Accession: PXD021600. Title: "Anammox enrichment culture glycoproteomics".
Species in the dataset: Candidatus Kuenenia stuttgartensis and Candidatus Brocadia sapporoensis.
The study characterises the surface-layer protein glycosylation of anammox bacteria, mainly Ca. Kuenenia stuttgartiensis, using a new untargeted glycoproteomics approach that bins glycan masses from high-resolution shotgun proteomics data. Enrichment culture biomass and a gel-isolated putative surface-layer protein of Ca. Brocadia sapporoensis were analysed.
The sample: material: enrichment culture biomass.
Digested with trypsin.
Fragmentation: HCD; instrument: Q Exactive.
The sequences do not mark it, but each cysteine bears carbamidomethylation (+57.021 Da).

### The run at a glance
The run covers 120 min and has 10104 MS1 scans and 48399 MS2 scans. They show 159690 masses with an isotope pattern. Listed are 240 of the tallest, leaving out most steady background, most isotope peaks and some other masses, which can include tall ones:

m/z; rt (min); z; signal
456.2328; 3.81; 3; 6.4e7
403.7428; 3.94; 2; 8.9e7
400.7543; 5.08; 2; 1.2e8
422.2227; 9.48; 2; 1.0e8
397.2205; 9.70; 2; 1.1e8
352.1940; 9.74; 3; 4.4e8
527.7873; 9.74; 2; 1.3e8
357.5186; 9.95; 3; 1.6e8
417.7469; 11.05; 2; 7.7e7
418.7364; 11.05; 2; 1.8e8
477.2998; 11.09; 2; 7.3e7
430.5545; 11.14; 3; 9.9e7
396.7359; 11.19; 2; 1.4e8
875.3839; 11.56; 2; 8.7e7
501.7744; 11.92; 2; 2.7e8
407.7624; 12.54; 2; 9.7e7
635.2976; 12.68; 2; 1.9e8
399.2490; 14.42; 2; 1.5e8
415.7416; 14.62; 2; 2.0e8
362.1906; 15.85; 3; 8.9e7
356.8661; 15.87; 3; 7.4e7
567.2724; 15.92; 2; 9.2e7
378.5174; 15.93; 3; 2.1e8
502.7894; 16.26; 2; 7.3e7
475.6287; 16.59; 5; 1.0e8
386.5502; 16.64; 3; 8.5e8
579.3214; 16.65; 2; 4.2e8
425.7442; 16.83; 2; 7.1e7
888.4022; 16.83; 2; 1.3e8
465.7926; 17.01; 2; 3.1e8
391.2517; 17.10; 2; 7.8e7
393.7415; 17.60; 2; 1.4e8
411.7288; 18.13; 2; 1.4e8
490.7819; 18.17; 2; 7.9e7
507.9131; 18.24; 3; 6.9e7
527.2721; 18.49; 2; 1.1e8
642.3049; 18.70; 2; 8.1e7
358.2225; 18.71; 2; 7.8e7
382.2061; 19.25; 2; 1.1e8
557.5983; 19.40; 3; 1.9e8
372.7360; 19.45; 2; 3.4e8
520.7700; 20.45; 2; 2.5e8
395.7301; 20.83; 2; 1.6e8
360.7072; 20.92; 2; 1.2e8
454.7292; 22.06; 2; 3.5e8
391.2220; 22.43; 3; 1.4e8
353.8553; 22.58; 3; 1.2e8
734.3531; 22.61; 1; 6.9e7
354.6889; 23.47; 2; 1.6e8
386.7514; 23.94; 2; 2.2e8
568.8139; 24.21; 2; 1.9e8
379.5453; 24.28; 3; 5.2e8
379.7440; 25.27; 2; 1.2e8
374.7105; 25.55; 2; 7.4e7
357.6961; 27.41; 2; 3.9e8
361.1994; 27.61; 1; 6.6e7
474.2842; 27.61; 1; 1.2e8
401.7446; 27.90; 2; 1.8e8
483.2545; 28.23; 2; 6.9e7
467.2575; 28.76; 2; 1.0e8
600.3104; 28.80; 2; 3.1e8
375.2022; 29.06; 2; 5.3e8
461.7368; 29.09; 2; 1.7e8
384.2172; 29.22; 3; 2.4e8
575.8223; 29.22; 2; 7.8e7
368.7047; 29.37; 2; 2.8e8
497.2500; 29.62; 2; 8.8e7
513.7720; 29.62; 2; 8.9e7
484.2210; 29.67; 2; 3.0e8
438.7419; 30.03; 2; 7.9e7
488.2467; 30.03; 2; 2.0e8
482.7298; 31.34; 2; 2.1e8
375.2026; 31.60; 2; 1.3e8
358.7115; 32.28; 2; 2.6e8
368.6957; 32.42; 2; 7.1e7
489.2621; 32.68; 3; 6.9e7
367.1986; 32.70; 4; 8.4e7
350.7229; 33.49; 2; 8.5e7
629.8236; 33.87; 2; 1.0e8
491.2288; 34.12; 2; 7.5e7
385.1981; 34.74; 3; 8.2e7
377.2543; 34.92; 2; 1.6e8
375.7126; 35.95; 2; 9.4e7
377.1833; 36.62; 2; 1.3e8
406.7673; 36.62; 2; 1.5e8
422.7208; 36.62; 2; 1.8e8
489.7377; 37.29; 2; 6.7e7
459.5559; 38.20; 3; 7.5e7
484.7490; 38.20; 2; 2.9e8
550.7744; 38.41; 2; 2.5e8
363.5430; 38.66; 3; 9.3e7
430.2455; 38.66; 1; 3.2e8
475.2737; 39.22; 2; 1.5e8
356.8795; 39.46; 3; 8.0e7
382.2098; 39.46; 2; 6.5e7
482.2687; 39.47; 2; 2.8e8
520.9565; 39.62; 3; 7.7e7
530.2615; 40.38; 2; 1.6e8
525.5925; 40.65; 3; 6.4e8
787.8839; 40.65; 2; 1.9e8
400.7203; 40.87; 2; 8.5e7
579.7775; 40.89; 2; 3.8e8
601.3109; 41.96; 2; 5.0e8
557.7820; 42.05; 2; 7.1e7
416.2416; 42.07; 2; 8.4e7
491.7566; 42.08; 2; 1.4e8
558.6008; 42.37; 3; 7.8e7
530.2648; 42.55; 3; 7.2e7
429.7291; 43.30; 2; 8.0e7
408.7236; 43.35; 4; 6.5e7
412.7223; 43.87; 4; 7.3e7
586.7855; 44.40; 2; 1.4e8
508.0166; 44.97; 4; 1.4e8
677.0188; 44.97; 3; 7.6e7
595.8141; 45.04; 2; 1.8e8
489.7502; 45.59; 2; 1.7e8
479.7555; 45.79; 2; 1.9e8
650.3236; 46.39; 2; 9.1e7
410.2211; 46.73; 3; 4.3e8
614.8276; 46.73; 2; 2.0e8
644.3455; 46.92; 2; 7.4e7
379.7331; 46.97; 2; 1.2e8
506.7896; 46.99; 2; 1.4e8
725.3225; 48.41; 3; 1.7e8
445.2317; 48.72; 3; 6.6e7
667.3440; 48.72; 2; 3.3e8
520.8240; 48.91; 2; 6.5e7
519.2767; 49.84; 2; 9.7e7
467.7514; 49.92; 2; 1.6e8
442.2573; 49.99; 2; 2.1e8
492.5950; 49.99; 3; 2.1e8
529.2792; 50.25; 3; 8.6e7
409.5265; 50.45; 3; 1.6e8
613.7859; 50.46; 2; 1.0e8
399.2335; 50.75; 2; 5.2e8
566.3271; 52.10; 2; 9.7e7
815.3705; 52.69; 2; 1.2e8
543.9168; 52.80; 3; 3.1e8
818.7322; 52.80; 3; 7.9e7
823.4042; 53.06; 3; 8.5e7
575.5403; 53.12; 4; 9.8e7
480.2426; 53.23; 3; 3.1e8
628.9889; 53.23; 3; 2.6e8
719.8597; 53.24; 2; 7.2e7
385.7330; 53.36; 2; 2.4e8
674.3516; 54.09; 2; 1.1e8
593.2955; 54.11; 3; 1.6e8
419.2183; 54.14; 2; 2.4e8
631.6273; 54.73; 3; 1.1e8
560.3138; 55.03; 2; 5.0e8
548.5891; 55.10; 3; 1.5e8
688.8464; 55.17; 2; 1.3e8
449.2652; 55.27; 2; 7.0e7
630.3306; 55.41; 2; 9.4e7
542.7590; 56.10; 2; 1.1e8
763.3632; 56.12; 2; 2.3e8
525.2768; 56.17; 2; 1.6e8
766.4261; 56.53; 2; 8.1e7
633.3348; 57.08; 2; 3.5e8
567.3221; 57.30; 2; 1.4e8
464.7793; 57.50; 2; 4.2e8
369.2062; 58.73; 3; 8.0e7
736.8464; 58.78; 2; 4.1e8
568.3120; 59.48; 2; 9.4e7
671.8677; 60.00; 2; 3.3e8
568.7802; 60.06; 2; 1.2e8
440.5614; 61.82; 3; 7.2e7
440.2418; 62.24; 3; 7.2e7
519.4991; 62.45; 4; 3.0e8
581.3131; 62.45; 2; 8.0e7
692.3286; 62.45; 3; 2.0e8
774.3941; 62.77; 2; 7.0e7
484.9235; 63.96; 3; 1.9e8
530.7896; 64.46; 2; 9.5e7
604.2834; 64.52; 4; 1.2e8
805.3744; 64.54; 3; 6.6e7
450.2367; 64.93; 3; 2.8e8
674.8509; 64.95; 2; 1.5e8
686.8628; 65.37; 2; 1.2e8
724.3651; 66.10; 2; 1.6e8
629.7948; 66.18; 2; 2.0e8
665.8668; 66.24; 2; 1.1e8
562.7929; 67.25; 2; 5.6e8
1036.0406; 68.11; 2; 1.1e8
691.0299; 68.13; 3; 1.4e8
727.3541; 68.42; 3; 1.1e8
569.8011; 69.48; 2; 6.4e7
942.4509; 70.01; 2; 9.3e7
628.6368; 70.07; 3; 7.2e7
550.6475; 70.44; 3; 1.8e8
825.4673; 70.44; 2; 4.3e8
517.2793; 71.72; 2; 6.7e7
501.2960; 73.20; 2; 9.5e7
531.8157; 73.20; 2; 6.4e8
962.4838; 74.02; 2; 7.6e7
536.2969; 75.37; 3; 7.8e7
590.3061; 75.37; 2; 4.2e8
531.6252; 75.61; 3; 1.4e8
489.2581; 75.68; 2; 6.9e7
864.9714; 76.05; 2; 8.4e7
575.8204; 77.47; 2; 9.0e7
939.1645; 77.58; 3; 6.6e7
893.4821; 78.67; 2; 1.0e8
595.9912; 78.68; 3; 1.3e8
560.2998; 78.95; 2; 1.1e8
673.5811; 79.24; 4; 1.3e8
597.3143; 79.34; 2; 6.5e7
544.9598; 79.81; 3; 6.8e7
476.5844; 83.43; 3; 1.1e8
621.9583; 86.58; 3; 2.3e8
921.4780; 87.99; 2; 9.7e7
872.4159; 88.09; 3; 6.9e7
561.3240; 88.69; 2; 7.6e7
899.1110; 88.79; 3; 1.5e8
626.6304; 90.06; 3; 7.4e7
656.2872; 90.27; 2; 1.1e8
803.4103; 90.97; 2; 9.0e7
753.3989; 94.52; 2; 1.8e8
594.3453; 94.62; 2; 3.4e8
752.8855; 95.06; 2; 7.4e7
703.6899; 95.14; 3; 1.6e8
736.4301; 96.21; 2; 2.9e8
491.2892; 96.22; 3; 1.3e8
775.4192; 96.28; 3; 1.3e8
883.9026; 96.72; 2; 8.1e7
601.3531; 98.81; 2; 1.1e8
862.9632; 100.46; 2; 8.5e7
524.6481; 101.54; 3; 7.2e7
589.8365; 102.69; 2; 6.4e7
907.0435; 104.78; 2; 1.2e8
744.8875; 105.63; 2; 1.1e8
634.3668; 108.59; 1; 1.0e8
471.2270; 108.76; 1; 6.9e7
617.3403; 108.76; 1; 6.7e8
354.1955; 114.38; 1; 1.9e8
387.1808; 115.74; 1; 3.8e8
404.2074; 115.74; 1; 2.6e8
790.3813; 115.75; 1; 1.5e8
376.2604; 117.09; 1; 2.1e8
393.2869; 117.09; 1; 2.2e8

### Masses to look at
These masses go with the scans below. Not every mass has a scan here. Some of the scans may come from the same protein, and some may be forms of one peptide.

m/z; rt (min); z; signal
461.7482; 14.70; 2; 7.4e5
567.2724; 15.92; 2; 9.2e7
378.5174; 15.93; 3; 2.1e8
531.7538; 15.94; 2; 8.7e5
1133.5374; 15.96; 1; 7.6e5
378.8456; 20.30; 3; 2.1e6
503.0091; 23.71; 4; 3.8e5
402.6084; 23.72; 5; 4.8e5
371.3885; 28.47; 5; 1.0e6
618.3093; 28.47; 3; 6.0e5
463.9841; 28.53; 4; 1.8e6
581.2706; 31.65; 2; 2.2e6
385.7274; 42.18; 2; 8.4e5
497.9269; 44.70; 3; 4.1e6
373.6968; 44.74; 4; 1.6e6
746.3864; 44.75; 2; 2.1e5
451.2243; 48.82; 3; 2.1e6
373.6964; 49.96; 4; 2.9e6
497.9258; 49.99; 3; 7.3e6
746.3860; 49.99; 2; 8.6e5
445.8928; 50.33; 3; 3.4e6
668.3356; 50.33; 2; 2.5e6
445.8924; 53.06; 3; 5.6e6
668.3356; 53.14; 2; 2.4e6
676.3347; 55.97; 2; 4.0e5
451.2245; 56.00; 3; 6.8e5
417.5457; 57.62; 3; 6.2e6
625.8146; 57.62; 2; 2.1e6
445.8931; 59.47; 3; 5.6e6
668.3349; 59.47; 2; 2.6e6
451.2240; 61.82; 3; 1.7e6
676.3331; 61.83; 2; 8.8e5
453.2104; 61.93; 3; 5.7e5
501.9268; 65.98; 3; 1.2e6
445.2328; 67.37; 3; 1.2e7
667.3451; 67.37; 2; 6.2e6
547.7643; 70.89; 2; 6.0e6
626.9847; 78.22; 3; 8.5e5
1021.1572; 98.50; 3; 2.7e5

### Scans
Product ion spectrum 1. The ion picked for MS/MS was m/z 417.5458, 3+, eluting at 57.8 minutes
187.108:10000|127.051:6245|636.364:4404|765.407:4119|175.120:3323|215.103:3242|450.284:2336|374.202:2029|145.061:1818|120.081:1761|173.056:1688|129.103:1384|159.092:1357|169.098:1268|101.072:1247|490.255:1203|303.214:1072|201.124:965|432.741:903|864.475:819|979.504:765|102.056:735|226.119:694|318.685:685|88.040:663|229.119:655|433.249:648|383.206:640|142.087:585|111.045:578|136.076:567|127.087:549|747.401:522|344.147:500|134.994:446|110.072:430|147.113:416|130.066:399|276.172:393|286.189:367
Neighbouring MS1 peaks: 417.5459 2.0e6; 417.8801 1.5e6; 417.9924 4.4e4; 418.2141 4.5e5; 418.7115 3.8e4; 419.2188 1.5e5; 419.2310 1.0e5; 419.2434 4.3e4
Candidate peptides:
- GDVDVEWFKR (confidence 99%)
Interpreted peaks: y1 at 175.120 | y2 at 303.214 | y3 at 450.284 | y4 at 636.364 | y4++ at 318.685 | y5 at 765.407 | y5++ at 383.206 | y6 at 864.475 | y6++ at 432.741 | y7 at 979.504 | y7++ at 490.255 | b2 at 173.056 | y2-NH3 at 286.189 | y5-H2O at 747.401 | y5-H2O++ at 374.202 | a2 at 145.061 | int. DV-CO at 187.108 | int. VE-CO at 201.124 | int. DV at 215.103 | int. VE at 229.119 | int. FK at 276.172 | int. DVE at 344.147 | D immonium at 88.040 | E immonium at 102.056 | F immonium at 120.081 | W immonium at 159.092

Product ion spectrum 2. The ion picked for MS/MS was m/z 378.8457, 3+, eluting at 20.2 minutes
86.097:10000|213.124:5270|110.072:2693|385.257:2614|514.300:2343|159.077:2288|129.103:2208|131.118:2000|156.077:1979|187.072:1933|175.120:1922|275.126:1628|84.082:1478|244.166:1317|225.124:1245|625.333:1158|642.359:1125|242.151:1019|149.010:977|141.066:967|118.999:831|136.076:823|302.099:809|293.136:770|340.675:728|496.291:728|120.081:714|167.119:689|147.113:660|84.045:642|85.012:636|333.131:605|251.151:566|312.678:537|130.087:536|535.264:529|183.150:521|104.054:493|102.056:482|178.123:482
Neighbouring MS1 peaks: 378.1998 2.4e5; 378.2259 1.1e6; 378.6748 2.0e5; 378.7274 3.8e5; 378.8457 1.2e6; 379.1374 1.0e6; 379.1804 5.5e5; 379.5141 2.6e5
Candidate peptides:
- AN(deam)ADAGVEIHH (confidence 65%)
Interpreted peaks: y1 at 156.077 | y2 at 293.136 | y4 at 535.264 | b2 at 187.072 | y2-H2O at 275.126 | a2 at 159.077 | int. N(deam)AD at 302.099 | E-H2O immonium at 84.045 | L/I immonium at 86.097 | E immonium at 102.056 | H immonium at 110.072

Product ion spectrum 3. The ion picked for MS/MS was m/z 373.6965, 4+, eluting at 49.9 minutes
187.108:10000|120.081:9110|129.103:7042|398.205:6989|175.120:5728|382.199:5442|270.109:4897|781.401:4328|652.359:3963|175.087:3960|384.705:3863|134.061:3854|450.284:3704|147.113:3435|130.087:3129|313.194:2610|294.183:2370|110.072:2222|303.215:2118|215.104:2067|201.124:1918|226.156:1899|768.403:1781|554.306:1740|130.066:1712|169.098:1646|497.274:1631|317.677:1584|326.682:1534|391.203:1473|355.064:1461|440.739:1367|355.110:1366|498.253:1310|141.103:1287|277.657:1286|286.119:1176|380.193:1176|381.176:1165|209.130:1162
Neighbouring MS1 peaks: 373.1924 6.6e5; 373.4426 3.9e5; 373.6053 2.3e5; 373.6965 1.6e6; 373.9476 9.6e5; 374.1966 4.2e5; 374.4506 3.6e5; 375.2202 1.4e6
Relative to scan 1, the neutral mass is about 241.14 Da heavier. Recurring here: scan 1's y1, y2 and y3.
Candidate peptides:
- KPGDVDVEW(ox)FKR (confidence 90%)
Interpreted peaks: y1 at 175.120 | y2 at 303.215 | y3 at 450.284 | y4 at 652.359 | y4++ at 326.682 | y5 at 781.401 | y5++ at 391.203 | y6++ at 440.739 | y7++ at 498.253 | b2 at 226.156 | b4 at 398.205 | b5 at 497.274 | y5-H2O++ at 382.199 | b2-NH3 at 209.130 | b4-H2O at 380.193 | b4-NH3 at 381.176 | int. DV-CO at 187.108 | int. DV at 215.104 | int. PGD at 270.109 | F immonium at 120.081

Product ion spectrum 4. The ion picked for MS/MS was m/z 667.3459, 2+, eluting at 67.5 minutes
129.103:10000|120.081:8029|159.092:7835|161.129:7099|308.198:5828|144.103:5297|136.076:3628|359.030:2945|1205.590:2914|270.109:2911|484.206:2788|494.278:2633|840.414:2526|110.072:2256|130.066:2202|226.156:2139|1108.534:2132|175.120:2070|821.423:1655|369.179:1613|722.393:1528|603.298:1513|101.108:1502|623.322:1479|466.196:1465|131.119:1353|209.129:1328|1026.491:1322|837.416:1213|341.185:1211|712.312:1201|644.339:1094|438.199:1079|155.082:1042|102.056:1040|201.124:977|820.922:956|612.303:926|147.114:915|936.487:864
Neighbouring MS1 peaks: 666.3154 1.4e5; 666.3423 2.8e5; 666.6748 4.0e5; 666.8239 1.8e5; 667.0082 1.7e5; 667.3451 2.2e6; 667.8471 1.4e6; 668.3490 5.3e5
Candidate peptides: not identified

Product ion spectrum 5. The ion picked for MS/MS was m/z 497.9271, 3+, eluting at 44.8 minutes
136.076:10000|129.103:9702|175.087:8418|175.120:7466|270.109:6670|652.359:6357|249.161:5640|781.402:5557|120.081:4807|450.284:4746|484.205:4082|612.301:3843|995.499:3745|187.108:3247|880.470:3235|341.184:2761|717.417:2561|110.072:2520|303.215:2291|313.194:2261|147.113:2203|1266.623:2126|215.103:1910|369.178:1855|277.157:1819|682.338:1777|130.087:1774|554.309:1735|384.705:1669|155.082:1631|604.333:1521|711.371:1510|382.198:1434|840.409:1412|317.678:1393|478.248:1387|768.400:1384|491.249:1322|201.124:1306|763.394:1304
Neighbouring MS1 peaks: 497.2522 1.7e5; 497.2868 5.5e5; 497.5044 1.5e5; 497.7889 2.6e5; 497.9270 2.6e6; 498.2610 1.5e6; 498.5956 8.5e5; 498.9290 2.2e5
The same neutral mass as scan 3, in a different charge state, but 5 min earlier. Shared peaks include that scan's y1, y2, y3, y4 and y5.
Candidate peptides:
- KPGDVDVEW(ox)FKR (confidence 90%)
Interpreted peaks: y1 at 175.120 | y2 at 303.215 | y3 at 450.284 | y4 at 652.359 | y5 at 781.402 | y6 at 880.470 | y7 at 995.499 | y10 at 1266.623 | y11++ at 682.338 | b6 at 612.301 | b7 at 711.371 | b8 at 840.409 | y5-H2O at 763.394 | y5-H2O++ at 382.198 | int. PGD at 270.109 | int. PGDV at 369.178 | int. W(ox)FK at 478.248 | int. PGDVD at 484.205 | F immonium at 120.081

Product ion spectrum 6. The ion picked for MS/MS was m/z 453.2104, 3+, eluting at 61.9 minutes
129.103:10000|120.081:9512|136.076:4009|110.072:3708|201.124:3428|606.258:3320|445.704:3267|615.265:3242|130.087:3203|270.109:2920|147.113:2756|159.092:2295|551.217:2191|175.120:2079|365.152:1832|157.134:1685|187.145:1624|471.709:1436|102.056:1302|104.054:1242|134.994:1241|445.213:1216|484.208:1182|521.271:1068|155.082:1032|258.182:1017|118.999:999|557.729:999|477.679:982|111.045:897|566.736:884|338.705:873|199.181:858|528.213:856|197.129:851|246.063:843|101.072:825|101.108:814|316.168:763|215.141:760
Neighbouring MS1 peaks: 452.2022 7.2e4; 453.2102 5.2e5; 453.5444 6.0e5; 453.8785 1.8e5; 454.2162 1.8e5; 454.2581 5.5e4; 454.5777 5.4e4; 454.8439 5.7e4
Candidate peptides:
- KPGDVDVEWFK and a calcium ion in place of two protons (+37.947 Da), position not fixed by the fragments (confidence 25%)
Interpreted peaks: y1 at 147.113 | y9++ at 566.736 | y10++ at 615.265 | b10++ at 606.258 | y1-H2O at 129.103 | y1-NH3 at 130.087 | y5-NH3++ at 365.152 | y7-H2O++ at 471.709 | y9-H2O++ at 557.729 | a1 at 101.108 | int. PGD at 270.109 | F immonium at 120.081 | W immonium at 159.092

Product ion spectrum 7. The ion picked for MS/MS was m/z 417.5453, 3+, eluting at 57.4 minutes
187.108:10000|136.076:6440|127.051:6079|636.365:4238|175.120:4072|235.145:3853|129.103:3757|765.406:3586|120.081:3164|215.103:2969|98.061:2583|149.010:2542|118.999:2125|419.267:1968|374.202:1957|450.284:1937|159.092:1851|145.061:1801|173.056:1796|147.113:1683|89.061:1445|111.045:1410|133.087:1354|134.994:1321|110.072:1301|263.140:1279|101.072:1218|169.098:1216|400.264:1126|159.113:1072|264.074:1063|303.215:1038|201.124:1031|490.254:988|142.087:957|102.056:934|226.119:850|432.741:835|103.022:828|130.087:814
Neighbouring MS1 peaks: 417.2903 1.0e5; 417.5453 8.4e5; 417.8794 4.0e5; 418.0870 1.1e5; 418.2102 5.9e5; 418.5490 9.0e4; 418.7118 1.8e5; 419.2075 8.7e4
The same precursor as scan 1 and at about the same time. Recurring here: that scan's b2, y1, y2, y3, y4, y5, y6++ and y7++.
Candidate peptides:
- GDVDVEWFKR (confidence 99%)
Interpreted peaks: y1 at 175.120 | y2 at 303.215 | y3 at 450.284 | y4 at 636.365 | y5 at 765.406 | y6++ at 432.741 | y7++ at 490.254 | b2 at 173.056 | y5-H2O++ at 374.202 | a2 at 145.061 | E immonium at 102.056 | F immonium at 120.081 | W immonium at 159.092

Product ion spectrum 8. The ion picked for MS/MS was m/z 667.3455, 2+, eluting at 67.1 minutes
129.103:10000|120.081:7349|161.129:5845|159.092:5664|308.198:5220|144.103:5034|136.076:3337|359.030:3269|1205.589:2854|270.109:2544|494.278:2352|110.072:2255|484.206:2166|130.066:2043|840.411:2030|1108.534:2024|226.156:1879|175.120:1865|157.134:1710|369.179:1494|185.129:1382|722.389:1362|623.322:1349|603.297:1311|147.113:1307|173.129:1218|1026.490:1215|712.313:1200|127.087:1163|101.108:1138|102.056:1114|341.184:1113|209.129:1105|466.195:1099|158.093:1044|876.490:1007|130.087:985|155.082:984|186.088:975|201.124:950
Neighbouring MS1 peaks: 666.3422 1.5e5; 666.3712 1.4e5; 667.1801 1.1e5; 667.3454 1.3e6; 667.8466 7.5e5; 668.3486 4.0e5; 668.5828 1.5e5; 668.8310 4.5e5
Candidate peptides: unassigned

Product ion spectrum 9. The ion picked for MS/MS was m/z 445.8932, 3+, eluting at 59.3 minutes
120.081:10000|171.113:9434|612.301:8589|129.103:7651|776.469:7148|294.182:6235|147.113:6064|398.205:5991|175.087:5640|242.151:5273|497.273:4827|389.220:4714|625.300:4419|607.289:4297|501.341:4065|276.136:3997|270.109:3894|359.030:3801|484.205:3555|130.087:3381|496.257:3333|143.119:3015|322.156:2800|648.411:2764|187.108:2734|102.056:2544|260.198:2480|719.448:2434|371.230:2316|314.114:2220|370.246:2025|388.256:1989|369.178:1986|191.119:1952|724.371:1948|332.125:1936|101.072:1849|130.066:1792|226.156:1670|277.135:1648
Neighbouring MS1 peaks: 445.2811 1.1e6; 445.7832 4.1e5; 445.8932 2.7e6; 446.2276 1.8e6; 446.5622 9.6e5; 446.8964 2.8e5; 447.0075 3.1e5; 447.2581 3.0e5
Relative to scan 3, this peptide measures about 156.10 Da lighter. Shared peaks include scan 3's b2, b4 and b5. Shifted by that mass: that scan's y2 to 147.113 (y1 here), y3 to 294.182 (y2 here), y4 to 496.257 (y3 here), y5 to 625.300 (y4 here).
Candidate peptides:
- KPGDVDVEW(ox)FK (confidence 90%)
Interpreted peaks: y1 at 147.113 | y2 at 294.182 | y3 at 496.257 | y4 at 625.300 | y5 at 724.371 | b2 at 226.156 | b4 at 398.205 | b5 at 497.273 | b6 at 612.301 | y1-H2O at 129.103 | y1-NH3 at 130.087 | y4-H2O at 607.289 | int. PGD at 270.109 | int. PGDV at 369.178 | int. PGDVD at 484.205 | E immonium at 102.056 | F immonium at 120.081

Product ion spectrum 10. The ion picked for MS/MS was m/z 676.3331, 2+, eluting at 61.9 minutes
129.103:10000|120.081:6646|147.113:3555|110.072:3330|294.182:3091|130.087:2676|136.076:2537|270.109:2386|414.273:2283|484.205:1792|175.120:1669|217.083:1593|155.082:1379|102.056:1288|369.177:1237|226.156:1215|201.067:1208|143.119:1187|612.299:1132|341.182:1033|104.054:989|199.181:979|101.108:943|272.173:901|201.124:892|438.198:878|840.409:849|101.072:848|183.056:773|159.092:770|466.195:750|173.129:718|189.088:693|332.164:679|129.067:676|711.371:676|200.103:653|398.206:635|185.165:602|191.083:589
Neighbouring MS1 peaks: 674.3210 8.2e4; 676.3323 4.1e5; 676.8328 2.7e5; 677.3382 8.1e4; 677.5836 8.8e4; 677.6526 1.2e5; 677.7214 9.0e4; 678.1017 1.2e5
Compared with scan 9, the neutral mass is about 15.99 Da heavier. The peaks in common include scan 9's b2, b4, b6, y1 and y2.
Candidate peptides:
- KPGDVDVEW(diox)FK (confidence 90%)
Interpreted peaks: y1 at 147.113 | y2 at 294.182 | b2 at 226.156 | b4 at 398.206 | b6 at 612.299 | b7 at 711.371 | b8 at 840.409 | y1-H2O at 129.103 | y1-NH3 at 130.087 | a1 at 101.108 | int. PGD at 270.109 | int. PGDV at 369.177 | int. PGDVD at 484.205 | E immonium at 102.056 | F immonium at 120.081 | W immonium at 159.092

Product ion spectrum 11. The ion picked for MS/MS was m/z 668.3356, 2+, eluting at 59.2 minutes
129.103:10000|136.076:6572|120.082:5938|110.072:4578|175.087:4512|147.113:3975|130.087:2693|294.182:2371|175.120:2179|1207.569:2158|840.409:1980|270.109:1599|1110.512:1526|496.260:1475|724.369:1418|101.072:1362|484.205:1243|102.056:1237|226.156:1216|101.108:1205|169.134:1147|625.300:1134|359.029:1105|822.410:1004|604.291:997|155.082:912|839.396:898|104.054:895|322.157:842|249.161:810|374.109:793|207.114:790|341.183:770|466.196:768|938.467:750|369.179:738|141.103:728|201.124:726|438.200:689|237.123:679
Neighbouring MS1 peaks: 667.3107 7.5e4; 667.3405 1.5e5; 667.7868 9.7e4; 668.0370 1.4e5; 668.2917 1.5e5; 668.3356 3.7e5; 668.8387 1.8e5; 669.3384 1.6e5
The same neutral mass as scan 9, at another charge and at about the same time. Recurring here: that scan's b2, y1, y2, y3, y4 and y5.
Candidate peptides:
- KPGDVDVEW(ox)FK (confidence 90%)
Interpreted peaks: y1 at 147.113 | y2 at 294.182 | y3 at 496.260 | y4 at 625.300 | y5 at 724.369 | y6 at 839.396 | y7 at 938.467 | y9 at 1110.512 | y10 at 1207.569 | y10++ at 604.291 | b2 at 226.156 | b8 at 840.409 | y1-H2O at 129.103 | y1-NH3 at 130.087 | b8-H2O at 822.410 | a1 at 101.108 | int. PG at 155.082 | int. PGD at 270.109 | int. PGDV at 369.179 | int. PGDVD at 484.205 | E immonium at 102.056 | F immonium at 120.082

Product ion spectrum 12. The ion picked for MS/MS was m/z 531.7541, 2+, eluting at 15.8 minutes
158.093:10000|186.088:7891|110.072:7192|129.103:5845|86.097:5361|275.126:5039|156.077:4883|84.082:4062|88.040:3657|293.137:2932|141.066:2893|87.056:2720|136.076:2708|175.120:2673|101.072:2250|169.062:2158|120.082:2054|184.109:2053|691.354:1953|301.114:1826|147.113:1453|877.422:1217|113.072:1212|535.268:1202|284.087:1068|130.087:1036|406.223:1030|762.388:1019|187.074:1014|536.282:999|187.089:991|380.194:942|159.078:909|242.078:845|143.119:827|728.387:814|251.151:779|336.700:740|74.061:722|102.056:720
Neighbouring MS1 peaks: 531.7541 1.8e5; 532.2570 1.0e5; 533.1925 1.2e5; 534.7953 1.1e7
Candidate peptides:
- NADAGVEIHH (confidence 99%)
Interpreted peaks: y1 at 156.077 | y2 at 293.137 | y3 at 406.223 | y4 at 535.268 | y6 at 691.354 | y7 at 762.388 | y8 at 877.422 | b2 at 186.088 | b3 at 301.114 | y2-H2O at 275.126 | b2-NH3 at 169.062 | b3-NH3 at 284.087 | a1 at 87.056 | a2 at 158.093 | int. AD-CO at 159.078 | int. AD at 187.074 | int. IH at 251.151 | int. EIH at 380.194 | L/I immonium at 86.097 | D immonium at 88.040 | E immonium at 102.056 | H immonium at 110.072

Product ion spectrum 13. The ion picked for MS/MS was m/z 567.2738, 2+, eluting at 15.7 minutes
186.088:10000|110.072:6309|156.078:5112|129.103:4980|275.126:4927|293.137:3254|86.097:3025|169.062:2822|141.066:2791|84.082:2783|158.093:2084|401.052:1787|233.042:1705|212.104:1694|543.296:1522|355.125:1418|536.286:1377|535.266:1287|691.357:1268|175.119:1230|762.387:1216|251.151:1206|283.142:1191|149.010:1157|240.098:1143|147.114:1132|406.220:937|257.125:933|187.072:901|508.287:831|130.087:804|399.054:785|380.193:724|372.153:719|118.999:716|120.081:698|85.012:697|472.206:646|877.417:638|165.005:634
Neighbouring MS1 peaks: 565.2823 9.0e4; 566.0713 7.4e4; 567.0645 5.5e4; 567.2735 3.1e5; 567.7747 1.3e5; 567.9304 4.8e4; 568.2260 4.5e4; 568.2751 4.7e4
Compared with scan 12, the neutral mass is about 71.04 Da heavier. The two peak together, so the shorter may have broken off the longer in the ion source. The peaks in common include scan 12's y1, y2, y3, y4, y6, y7 and y8. Shifted by that mass: that scan's b2 to 257.125 (b3 here), b3 to 372.153 (b4 here).
Candidate peptides:
- ANADAGVEIHH (confidence 99%)
Interpreted peaks: y1 at 156.078 | y2 at 293.137 | y3 at 406.220 | y4 at 535.266 | y6 at 691.357 | y7 at 762.387 | y8 at 877.417 | b2 at 186.088 | b3 at 257.125 | b4 at 372.153 | y2-H2O at 275.126 | b2-NH3 at 169.062 | b3-NH3 at 240.098 | b4-NH3 at 355.125 | a2 at 158.093 | int. AD at 187.072 | int. IH at 251.151 | int. EIH at 380.193 | L/I immonium at 86.097 | H immonium at 110.072

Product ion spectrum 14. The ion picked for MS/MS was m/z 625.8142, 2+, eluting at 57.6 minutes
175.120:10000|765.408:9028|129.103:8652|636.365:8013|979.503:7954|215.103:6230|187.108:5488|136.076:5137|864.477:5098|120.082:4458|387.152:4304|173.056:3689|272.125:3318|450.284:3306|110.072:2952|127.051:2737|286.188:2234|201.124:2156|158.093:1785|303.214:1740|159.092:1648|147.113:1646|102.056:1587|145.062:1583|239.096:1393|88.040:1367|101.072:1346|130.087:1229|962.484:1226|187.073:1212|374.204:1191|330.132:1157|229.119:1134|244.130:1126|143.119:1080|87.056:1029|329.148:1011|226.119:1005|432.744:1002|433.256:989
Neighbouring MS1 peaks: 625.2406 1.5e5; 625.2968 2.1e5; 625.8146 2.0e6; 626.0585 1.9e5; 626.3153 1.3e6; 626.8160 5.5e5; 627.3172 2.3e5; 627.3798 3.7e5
The same neutral mass as scan 7, in a different charge state and at about the same time. The peaks in common include scan 7's b2, y1, y2, y3, y4, y5 and y6++.
Candidate peptides:
- GDVDVEWFKR (confidence 99%)
Interpreted peaks: y1 at 175.120 | y2 at 303.214 | y3 at 450.284 | y4 at 636.365 | y5 at 765.408 | y6 at 864.477 | y6++ at 432.744 | y7 at 979.503 | b2 at 173.056 | b3 at 272.125 | b4 at 387.152 | y1-NH3 at 158.093 | y2-NH3 at 286.188 | y3-NH3 at 433.256 | y5-H2O++ at 374.204 | y7-NH3 at 962.484 | a2 at 145.062 | a3 at 244.130 | int. DV-CO at 187.108 | int. VE-CO at 201.124 | int. DV at 215.103 | int. VE at 229.119 | int. DVD at 330.132 | D immonium at 88.040 | E immonium at 102.056 | F immonium at 120.082 | W immonium at 159.092

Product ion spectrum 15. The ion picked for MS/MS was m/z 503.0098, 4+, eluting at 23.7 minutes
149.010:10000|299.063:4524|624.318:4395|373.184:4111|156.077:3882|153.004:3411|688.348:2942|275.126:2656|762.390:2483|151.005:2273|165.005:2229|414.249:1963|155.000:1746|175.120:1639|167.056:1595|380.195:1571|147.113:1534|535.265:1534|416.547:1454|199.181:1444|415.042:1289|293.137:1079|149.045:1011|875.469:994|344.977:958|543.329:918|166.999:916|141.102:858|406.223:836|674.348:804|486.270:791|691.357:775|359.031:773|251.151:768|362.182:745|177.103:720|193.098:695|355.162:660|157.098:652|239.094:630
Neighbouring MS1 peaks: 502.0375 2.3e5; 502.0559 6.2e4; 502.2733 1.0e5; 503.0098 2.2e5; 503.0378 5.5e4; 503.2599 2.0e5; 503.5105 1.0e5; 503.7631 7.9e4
Relative to scan 13, the neutral mass is about 875.48 Da heavier. Recurring here: that scan's y1, y2, y3, y4, y6 and y7.
Candidate peptides:
- RTDIPHRANADAGVEIHH (confidence 99%)
Interpreted peaks: y1 at 156.077 | y2 at 293.137 | y3 at 406.223 | y4 at 535.265 | y6 at 691.357 | y7 at 762.390 | b3 at 373.184 | b4 at 486.270 | b11++ at 624.318 | b11+++ at 416.547 | b13++ at 688.348 | y2-H2O at 275.126 | int. EIH-H2O at 362.182 | int. EIH at 380.195

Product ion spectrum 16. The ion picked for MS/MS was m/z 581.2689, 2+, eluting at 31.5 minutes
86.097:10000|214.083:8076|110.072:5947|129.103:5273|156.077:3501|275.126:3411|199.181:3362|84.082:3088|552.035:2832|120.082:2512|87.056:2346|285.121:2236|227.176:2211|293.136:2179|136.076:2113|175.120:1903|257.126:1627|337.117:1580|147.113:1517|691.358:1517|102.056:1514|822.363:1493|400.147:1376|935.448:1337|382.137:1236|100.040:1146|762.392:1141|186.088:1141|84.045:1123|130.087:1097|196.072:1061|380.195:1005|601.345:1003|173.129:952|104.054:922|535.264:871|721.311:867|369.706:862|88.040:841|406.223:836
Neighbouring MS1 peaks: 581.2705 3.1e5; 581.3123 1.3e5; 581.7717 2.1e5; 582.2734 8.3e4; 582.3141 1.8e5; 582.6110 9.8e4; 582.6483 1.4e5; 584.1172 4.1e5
Compared with scan 13, this peptide measures about 27.99 Da heavier. The peaks in common include that scan's y1, y2, y3, y4, y6 and y7. Moved by the same mass: that scan's b2 to 214.083, b3 to 285.121, b4 to 400.147.
Candidate peptides:
- (fo)-ANADAGVEIHH (confidence 85%)
Interpreted peaks: y1 at 156.077 | y2 at 293.136 | y3 at 406.223 | y4 at 535.264 | y6 at 691.358 | y7 at 762.392 | b1 at 100.040 | b2 at 214.083 | b3 at 285.121 | b4 at 400.147 | y2-H2O at 275.126 | b2-H2O at 196.072 | b4-H2O at 382.137 | a2 at 186.088 | a3 at 257.126 | int. EIH at 380.195 | E-H2O immonium at 84.045 | L/I immonium at 86.097 | N immonium at 87.056 | D immonium at 88.040 | E immonium at 102.056 | H immonium at 110.072

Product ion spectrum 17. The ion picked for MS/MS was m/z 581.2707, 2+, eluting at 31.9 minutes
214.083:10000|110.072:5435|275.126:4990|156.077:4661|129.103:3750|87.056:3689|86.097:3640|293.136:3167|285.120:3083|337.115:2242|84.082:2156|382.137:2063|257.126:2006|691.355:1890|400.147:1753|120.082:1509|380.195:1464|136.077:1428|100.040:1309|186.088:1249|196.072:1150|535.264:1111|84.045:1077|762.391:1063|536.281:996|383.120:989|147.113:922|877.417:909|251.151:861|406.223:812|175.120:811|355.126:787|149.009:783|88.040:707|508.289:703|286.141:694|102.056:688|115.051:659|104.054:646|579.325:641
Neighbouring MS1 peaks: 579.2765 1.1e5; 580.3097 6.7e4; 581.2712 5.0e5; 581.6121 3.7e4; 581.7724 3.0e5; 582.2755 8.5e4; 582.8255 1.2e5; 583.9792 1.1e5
Same precursor as scan 16 and at about the same time. Shared peaks include that scan's b3, b4, y1, y2, y3, y4, y6 and y7.
Candidate peptides:
- (fo)-ANADAGVEIHH (confidence 80%)
Interpreted peaks: y1 at 156.077 | y2 at 293.136 | y3 at 406.223 | y4 at 535.264 | y6 at 691.355 | y7 at 762.391 | y8 at 877.417 | b1 at 100.040 | b2 at 214.083 | b3 at 285.120 | b4 at 400.147 | y2-H2O at 275.126 | b2-H2O at 196.072 | b4-H2O at 382.137 | b4-NH3 at 383.120 | a2 at 186.088 | a3 at 257.126 | int. IH at 251.151 | int. GVE at 286.141 | int. EIH at 380.195 | E-H2O immonium at 84.045 | L/I immonium at 86.097 | N immonium at 87.056 | D immonium at 88.040 | E immonium at 102.056 | H immonium at 110.072

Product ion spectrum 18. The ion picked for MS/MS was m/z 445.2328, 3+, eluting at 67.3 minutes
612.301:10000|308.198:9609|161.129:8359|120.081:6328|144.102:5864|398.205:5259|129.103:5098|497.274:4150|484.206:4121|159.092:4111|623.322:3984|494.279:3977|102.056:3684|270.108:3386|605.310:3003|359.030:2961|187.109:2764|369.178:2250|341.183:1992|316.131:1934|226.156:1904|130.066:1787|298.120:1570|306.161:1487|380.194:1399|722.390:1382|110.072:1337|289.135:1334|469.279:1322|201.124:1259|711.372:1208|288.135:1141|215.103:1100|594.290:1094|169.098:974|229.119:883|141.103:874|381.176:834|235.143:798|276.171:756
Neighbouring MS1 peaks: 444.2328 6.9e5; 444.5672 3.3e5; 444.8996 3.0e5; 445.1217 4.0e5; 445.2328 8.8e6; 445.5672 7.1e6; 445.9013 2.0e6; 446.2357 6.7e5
Candidate peptides: not identified

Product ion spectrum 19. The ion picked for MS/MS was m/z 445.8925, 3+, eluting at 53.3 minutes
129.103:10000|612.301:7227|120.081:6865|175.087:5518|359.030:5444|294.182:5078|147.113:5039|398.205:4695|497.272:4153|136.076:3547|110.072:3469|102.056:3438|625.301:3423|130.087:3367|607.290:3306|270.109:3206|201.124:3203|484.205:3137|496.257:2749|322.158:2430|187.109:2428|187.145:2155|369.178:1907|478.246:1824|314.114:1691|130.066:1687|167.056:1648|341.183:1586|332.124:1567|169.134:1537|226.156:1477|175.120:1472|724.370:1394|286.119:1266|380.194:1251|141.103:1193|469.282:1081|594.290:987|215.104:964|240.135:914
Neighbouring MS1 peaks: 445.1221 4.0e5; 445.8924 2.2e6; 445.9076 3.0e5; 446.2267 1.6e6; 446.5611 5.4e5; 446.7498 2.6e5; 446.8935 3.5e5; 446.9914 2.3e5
Same neutral mass as scan 11, at another charge, but 6 min earlier. Recurring here: that scan's b2, y1, y2, y3, y4 and y5.
Candidate peptides:
- KPGDVDVEW(ox)FK (confidence 90%)
Interpreted peaks: y1 at 147.113 | y2 at 294.182 | y3 at 496.257 | y4 at 625.301 | y5 at 724.370 | b2 at 226.156 | b4 at 398.205 | b5 at 497.272 | b6 at 612.301 | y1-H2O at 129.103 | y1-NH3 at 130.087 | y3-H2O at 478.246 | y4-H2O at 607.290 | b4-H2O at 380.194 | b5-H2O++ at 240.135 | b6-H2O at 594.290 | a5 at 469.282 | int. DV-CO at 187.109 | int. DV at 215.104 | int. PGD at 270.109 | int. EW(ox)-H2O at 314.114 | int. EW(ox) at 332.124 | int. PGDV at 369.178 | int. PGDVD at 484.205 | E immonium at 102.056 | F immonium at 120.081

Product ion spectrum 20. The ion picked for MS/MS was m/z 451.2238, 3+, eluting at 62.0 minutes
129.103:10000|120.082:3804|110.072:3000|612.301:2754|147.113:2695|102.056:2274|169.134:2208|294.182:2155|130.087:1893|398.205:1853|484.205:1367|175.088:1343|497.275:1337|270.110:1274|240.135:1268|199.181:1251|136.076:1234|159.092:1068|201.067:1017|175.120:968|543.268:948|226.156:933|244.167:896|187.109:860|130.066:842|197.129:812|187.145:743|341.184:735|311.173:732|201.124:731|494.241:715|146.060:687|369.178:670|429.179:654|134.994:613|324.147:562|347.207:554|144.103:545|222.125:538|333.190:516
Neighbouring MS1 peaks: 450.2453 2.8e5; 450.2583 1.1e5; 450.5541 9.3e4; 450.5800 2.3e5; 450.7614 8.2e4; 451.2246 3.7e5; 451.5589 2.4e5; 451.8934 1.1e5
The same neutral mass as scan 10, at another charge and at about the same time. The peaks in common include that scan's b2, b4, b6, y1 and y2.
Candidate peptides:
- KPGDVDVEW(diox)FK (confidence 85%)
Interpreted peaks: y1 at 147.113 | y2 at 294.182 | b2 at 226.156 | b4 at 398.205 | b5 at 497.275 | b6 at 612.301 | y1-H2O at 129.103 | y1-NH3 at 130.087 | y3-H2O at 494.241 | b5-H2O++ at 240.135 | int. PGD at 270.110 | int. PGDV at 369.178 | int. PGDVD at 484.205 | E immonium at 102.056 | F immonium at 120.082 | W immonium at 159.092

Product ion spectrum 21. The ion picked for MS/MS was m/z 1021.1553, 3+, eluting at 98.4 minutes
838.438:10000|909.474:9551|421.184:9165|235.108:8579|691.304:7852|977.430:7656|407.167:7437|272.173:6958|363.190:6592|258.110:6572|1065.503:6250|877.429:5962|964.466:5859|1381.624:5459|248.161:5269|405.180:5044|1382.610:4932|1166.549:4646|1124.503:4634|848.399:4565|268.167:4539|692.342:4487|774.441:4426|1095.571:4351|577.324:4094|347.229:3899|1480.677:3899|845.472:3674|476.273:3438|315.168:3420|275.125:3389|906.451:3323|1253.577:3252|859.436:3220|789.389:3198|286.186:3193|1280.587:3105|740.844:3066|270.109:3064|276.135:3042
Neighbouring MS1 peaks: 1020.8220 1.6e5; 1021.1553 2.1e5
Candidate peptides: no confident match

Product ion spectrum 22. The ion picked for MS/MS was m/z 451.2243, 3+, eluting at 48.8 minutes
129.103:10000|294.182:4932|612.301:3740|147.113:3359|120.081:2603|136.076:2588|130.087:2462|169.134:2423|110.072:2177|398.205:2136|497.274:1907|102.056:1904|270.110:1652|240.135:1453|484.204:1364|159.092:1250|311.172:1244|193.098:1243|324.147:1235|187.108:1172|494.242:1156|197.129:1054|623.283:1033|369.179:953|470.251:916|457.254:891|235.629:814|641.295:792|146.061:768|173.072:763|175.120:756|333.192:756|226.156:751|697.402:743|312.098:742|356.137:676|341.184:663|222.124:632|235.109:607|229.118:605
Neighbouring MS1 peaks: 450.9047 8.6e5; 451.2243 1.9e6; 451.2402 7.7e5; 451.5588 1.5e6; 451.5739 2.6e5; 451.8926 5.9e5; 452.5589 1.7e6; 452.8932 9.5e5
Same neutral mass as scan 10, in a different charge state, but 13 min earlier. Recurring here: scan 10's b2, b4, b6, y1 and y2.
Candidate peptides:
- KPGDVDVEW(diox)FK (confidence 90%)
Interpreted peaks: y1 at 147.113 | y2 at 294.182 | y4 at 641.295 | b2 at 226.156 | b4 at 398.205 | b5 at 497.274 | b6 at 612.301 | y1-H2O at 129.103 | y1-NH3 at 130.087 | y3-H2O at 494.242 | y4-H2O at 623.283 | b5-H2O++ at 240.135 | int. PGD at 270.110 | int. PGDV at 369.179 | int. PGDVD at 484.204 | E immonium at 102.056 | F immonium at 120.081 | W immonium at 159.092

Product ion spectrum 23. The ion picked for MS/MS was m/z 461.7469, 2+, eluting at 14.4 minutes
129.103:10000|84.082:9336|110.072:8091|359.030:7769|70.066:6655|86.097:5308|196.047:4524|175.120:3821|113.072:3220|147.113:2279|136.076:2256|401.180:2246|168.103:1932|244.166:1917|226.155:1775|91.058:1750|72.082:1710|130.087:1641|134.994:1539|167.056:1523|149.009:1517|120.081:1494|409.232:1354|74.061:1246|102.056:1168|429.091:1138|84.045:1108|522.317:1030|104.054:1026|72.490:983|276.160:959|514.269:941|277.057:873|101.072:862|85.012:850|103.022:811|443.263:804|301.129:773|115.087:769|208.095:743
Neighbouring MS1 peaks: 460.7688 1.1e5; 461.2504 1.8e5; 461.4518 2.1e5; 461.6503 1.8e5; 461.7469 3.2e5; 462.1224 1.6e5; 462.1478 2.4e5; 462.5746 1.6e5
Candidate peptides: no confident match

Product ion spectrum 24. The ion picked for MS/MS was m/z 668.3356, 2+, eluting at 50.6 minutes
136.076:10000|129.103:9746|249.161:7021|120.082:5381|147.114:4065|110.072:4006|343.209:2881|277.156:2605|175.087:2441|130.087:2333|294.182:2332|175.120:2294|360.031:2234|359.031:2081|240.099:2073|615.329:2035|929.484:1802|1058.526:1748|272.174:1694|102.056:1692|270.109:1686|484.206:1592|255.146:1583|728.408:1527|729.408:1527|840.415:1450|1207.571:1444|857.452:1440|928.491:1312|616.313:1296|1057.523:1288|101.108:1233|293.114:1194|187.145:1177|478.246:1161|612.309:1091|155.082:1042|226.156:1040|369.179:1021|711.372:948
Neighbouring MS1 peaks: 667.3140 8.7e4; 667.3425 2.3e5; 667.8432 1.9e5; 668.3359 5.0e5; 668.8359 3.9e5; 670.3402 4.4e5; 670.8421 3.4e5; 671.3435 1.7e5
The same precursor as scan 11, but 9 min earlier. Shared peaks include scan 11's b2, b8, y1, y2 and y10.
Candidate peptides:
- KPGDVDVEW(ox)FK (confidence 90%)
Interpreted peaks: y1 at 147.114 | y2 at 294.182 | y10 at 1207.571 | b2 at 226.156 | b7 at 711.372 | b8 at 840.415 | y1-H2O at 129.103 | y1-NH3 at 130.087 | y2-NH3 at 277.156 | y3-H2O at 478.246 | a1 at 101.108 | int. PGD at 270.109 | int. PGDV at 369.179 | int. PGDVD at 484.206 | E immonium at 102.056 | F immonium at 120.082

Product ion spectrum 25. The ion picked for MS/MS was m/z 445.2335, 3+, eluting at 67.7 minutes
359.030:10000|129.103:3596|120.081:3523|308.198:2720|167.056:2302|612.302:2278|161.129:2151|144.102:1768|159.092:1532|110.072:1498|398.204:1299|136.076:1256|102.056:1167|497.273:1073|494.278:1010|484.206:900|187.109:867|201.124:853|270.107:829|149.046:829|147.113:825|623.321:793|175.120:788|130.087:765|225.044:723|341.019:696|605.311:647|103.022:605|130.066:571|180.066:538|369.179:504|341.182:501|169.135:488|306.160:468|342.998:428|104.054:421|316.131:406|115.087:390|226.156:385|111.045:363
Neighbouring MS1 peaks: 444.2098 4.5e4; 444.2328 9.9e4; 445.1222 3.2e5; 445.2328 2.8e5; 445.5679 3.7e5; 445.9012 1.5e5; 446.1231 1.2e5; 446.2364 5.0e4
Candidate peptides: not identified

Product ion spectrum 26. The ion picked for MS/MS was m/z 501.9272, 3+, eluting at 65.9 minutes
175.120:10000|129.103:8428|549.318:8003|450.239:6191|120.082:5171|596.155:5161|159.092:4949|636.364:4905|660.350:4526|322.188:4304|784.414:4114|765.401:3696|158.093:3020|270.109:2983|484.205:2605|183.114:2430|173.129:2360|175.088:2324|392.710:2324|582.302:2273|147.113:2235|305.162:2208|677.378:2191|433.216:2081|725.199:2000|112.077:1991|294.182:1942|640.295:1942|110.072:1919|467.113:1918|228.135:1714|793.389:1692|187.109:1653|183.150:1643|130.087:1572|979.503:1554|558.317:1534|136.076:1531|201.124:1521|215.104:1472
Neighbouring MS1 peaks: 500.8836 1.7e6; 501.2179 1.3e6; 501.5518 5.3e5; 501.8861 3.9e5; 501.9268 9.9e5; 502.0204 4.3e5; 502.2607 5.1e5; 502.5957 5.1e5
Candidate peptides: none found

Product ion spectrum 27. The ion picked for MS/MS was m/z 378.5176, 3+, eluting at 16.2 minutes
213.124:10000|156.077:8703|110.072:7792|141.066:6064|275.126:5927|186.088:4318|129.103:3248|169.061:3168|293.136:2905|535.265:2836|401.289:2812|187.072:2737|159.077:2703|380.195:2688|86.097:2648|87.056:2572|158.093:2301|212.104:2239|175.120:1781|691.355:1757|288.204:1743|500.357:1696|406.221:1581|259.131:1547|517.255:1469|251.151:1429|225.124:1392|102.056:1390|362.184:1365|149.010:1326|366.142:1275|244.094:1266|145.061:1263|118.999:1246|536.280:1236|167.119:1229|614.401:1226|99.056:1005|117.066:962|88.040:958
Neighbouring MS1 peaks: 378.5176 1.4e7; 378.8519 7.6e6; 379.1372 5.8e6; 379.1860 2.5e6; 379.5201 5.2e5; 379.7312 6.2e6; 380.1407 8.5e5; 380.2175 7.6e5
Same neutral mass as scan 13, at another charge. Recurring here: that scan's b2, y1, y2, y3, y4 and y6.
Candidate peptides:
- ANADAGVEIHH (confidence 99%)
Interpreted peaks: y1 at 156.077 | y2 at 293.136 | y3 at 406.221 | y4 at 535.265 | y6 at 691.355 | b2 at 186.088 | y2-H2O at 275.126 | y4-H2O at 517.255 | y4-H2O++ at 259.131 | b2-NH3 at 169.061 | a2 at 158.093 | int. DAG at 244.094 | int. EIH-H2O at 362.184 | int. EIH at 380.195 | L/I immonium at 86.097 | N immonium at 87.056 | D immonium at 88.040 | E immonium at 102.056 | H immonium at 110.072

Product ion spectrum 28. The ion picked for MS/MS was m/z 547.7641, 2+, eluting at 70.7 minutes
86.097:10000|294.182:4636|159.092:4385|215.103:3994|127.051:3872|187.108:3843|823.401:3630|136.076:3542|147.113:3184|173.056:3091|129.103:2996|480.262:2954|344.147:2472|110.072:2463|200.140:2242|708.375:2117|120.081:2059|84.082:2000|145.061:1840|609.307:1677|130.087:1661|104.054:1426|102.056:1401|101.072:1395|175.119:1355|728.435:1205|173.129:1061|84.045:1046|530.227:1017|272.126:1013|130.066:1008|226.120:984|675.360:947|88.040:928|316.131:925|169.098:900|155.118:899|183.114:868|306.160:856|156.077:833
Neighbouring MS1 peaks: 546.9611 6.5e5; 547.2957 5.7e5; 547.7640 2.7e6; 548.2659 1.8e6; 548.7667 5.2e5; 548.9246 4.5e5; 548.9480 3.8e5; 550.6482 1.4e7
Against scan 14, this peptide measures about 156.10 Da lighter. Recurring here: that scan's b2 and b3. Moved by the same mass: that scan's y2 to 147.113 (y1 here), y3 to 294.182 (y2 here), y4 to 480.262 (y3 here), y5 to 609.307 (y4 here), y6 to 708.375 (y5 here).
Candidate peptides:
- GDVDVEWFK (confidence 99%)
Interpreted peaks: y1 at 147.113 | y2 at 294.182 | y3 at 480.262 | y4 at 609.307 | y5 at 708.375 | y6 at 823.401 | b2 at 173.056 | b3 at 272.126 | y1-H2O at 129.103 | y1-NH3 at 130.087 | a2 at 145.061 | int. DVE at 344.147 | int. DVEW at 530.227 | E-H2O immonium at 84.045 | K-NH3 immonium at 84.082 | D immonium at 88.040 | E immonium at 102.056 | F immonium at 120.081 | W immonium at 159.092

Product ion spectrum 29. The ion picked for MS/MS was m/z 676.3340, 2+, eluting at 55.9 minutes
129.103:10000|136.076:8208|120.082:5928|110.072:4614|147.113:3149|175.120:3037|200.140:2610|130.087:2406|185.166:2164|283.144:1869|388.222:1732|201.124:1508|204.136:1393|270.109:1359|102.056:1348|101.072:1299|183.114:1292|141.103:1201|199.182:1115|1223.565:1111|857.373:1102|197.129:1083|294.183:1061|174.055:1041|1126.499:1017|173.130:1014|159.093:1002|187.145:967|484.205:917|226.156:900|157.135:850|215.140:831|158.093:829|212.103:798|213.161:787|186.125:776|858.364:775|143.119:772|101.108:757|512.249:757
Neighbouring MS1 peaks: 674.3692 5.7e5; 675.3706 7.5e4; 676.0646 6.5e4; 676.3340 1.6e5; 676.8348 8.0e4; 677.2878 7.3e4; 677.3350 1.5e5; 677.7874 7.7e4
Same precursor as scan 10, but 6 min earlier. The peaks in common include that scan's b2, y1 and y2.
Candidate peptides:
- KPGDVDVEW(diox)FK (confidence 90%)
Interpreted peaks: y1 at 147.113 | y2 at 294.183 | y3 at 512.249 | y10 at 1223.565 | b2 at 226.156 | y1-H2O at 129.103 | y1-NH3 at 130.087 | a1 at 101.108 | int. PGD at 270.109 | int. PGDVD at 484.205 | E immonium at 102.056 | F immonium at 120.082 | W immonium at 159.093

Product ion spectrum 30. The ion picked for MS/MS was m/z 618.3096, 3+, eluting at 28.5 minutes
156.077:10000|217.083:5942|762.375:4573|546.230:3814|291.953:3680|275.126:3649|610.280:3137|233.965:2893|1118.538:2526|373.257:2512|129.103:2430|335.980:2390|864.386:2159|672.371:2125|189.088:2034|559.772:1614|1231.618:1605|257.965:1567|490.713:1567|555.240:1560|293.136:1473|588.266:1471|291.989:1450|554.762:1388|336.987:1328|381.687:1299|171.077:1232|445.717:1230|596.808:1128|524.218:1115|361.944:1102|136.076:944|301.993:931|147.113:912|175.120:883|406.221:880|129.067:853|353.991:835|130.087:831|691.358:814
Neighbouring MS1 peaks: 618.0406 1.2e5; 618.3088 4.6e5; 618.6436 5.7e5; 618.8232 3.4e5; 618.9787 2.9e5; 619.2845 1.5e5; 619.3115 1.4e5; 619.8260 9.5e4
Compared with scan 15, the neutral mass is about 156.10 Da lighter. Recurring here: scan 15's y1, y2, y3 and y6. Shifted by that mass: that scan's b3 to 217.083 (b2 here).
Candidate peptides:
- TDIPHRANADAGVEIHH (confidence 90%)
Interpreted peaks: y1 at 156.077 | y2 at 293.136 | y3 at 406.221 | y6 at 691.358 | b2 at 217.083 | y2-H2O at 275.126 | a2 at 189.088

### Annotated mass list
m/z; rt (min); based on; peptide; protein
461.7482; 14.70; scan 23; unassigned; -
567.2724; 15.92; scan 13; ANADAGVEIHH; hao
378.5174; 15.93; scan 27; ANADAGVEIHH; hao
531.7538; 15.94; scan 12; NADAGVEIHH; hao
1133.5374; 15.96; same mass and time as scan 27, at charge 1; ANADAGVEIHH; hao
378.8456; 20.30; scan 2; AN(deam)ADAGVEIHH (uncertain); hao, if the peptide is right
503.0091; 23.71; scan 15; RTDIPHRANADAGVEIHH; hao
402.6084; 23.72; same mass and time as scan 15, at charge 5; RTDIPHRANADAGVEIHH; hao
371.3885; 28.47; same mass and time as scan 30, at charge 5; TDIPHRANADAGVEIHH; hao
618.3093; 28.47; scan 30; TDIPHRANADAGVEIHH; hao
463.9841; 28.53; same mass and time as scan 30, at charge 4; TDIPHRANADAGVEIHH; hao
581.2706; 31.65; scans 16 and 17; (fo)-ANADAGVEIHH; hao
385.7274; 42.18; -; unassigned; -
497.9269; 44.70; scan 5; KPGDVDVEW(ox)FKR; hao
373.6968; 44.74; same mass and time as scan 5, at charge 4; KPGDVDVEW(ox)FKR; hao
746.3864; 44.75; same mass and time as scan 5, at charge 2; KPGDVDVEW(ox)FKR; hao
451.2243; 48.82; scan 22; KPGDVDVEW(diox)FK; hao
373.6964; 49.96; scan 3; KPGDVDVEW(ox)FKR; hao
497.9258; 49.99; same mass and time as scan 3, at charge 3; KPGDVDVEW(ox)FKR; hao
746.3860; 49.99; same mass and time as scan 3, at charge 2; KPGDVDVEW(ox)FKR; hao
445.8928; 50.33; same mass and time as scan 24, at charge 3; KPGDVDVEW(ox)FK; hao
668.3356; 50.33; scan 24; KPGDVDVEW(ox)FK; hao
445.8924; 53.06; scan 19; KPGDVDVEW(ox)FK; hao
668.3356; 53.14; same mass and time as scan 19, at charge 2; KPGDVDVEW(ox)FK; hao
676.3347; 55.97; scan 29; KPGDVDVEW(diox)FK; hao
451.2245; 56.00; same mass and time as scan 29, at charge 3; KPGDVDVEW(diox)FK; hao
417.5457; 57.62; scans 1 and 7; GDVDVEWFKR; hao
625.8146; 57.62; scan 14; GDVDVEWFKR; hao
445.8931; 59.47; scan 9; KPGDVDVEW(ox)FK; hao
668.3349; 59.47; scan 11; KPGDVDVEW(ox)FK; hao
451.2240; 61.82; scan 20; KPGDVDVEW(diox)FK; hao
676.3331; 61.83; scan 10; KPGDVDVEW(diox)FK; hao
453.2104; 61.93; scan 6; KPGDVDVEWFK with a calcium ion in place of two protons (+37.947 Da); the site is not settled (only a guess); hao, if the peptide is right
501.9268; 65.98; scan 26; unassigned; -
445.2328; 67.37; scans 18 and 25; unassigned; -
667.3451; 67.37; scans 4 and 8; unassigned; -
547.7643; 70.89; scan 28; GDVDVEWFK; hao
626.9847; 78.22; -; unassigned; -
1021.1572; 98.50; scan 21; unassigned; -

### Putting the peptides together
- Scans 1, 3, 5, 7, 9, 10, 11, 12, 13, 14, 15, 16, 19, 20, 22, 24, 27, 28, 29 and 30: 8 peptides of Hydroxylamine oxidoreductase (hao, Q1PX48, Kuenenia stuttgartiensis). These scans cover residues 508-536 of its 536 residues. Scans 2, 6 and 17 may belong here too.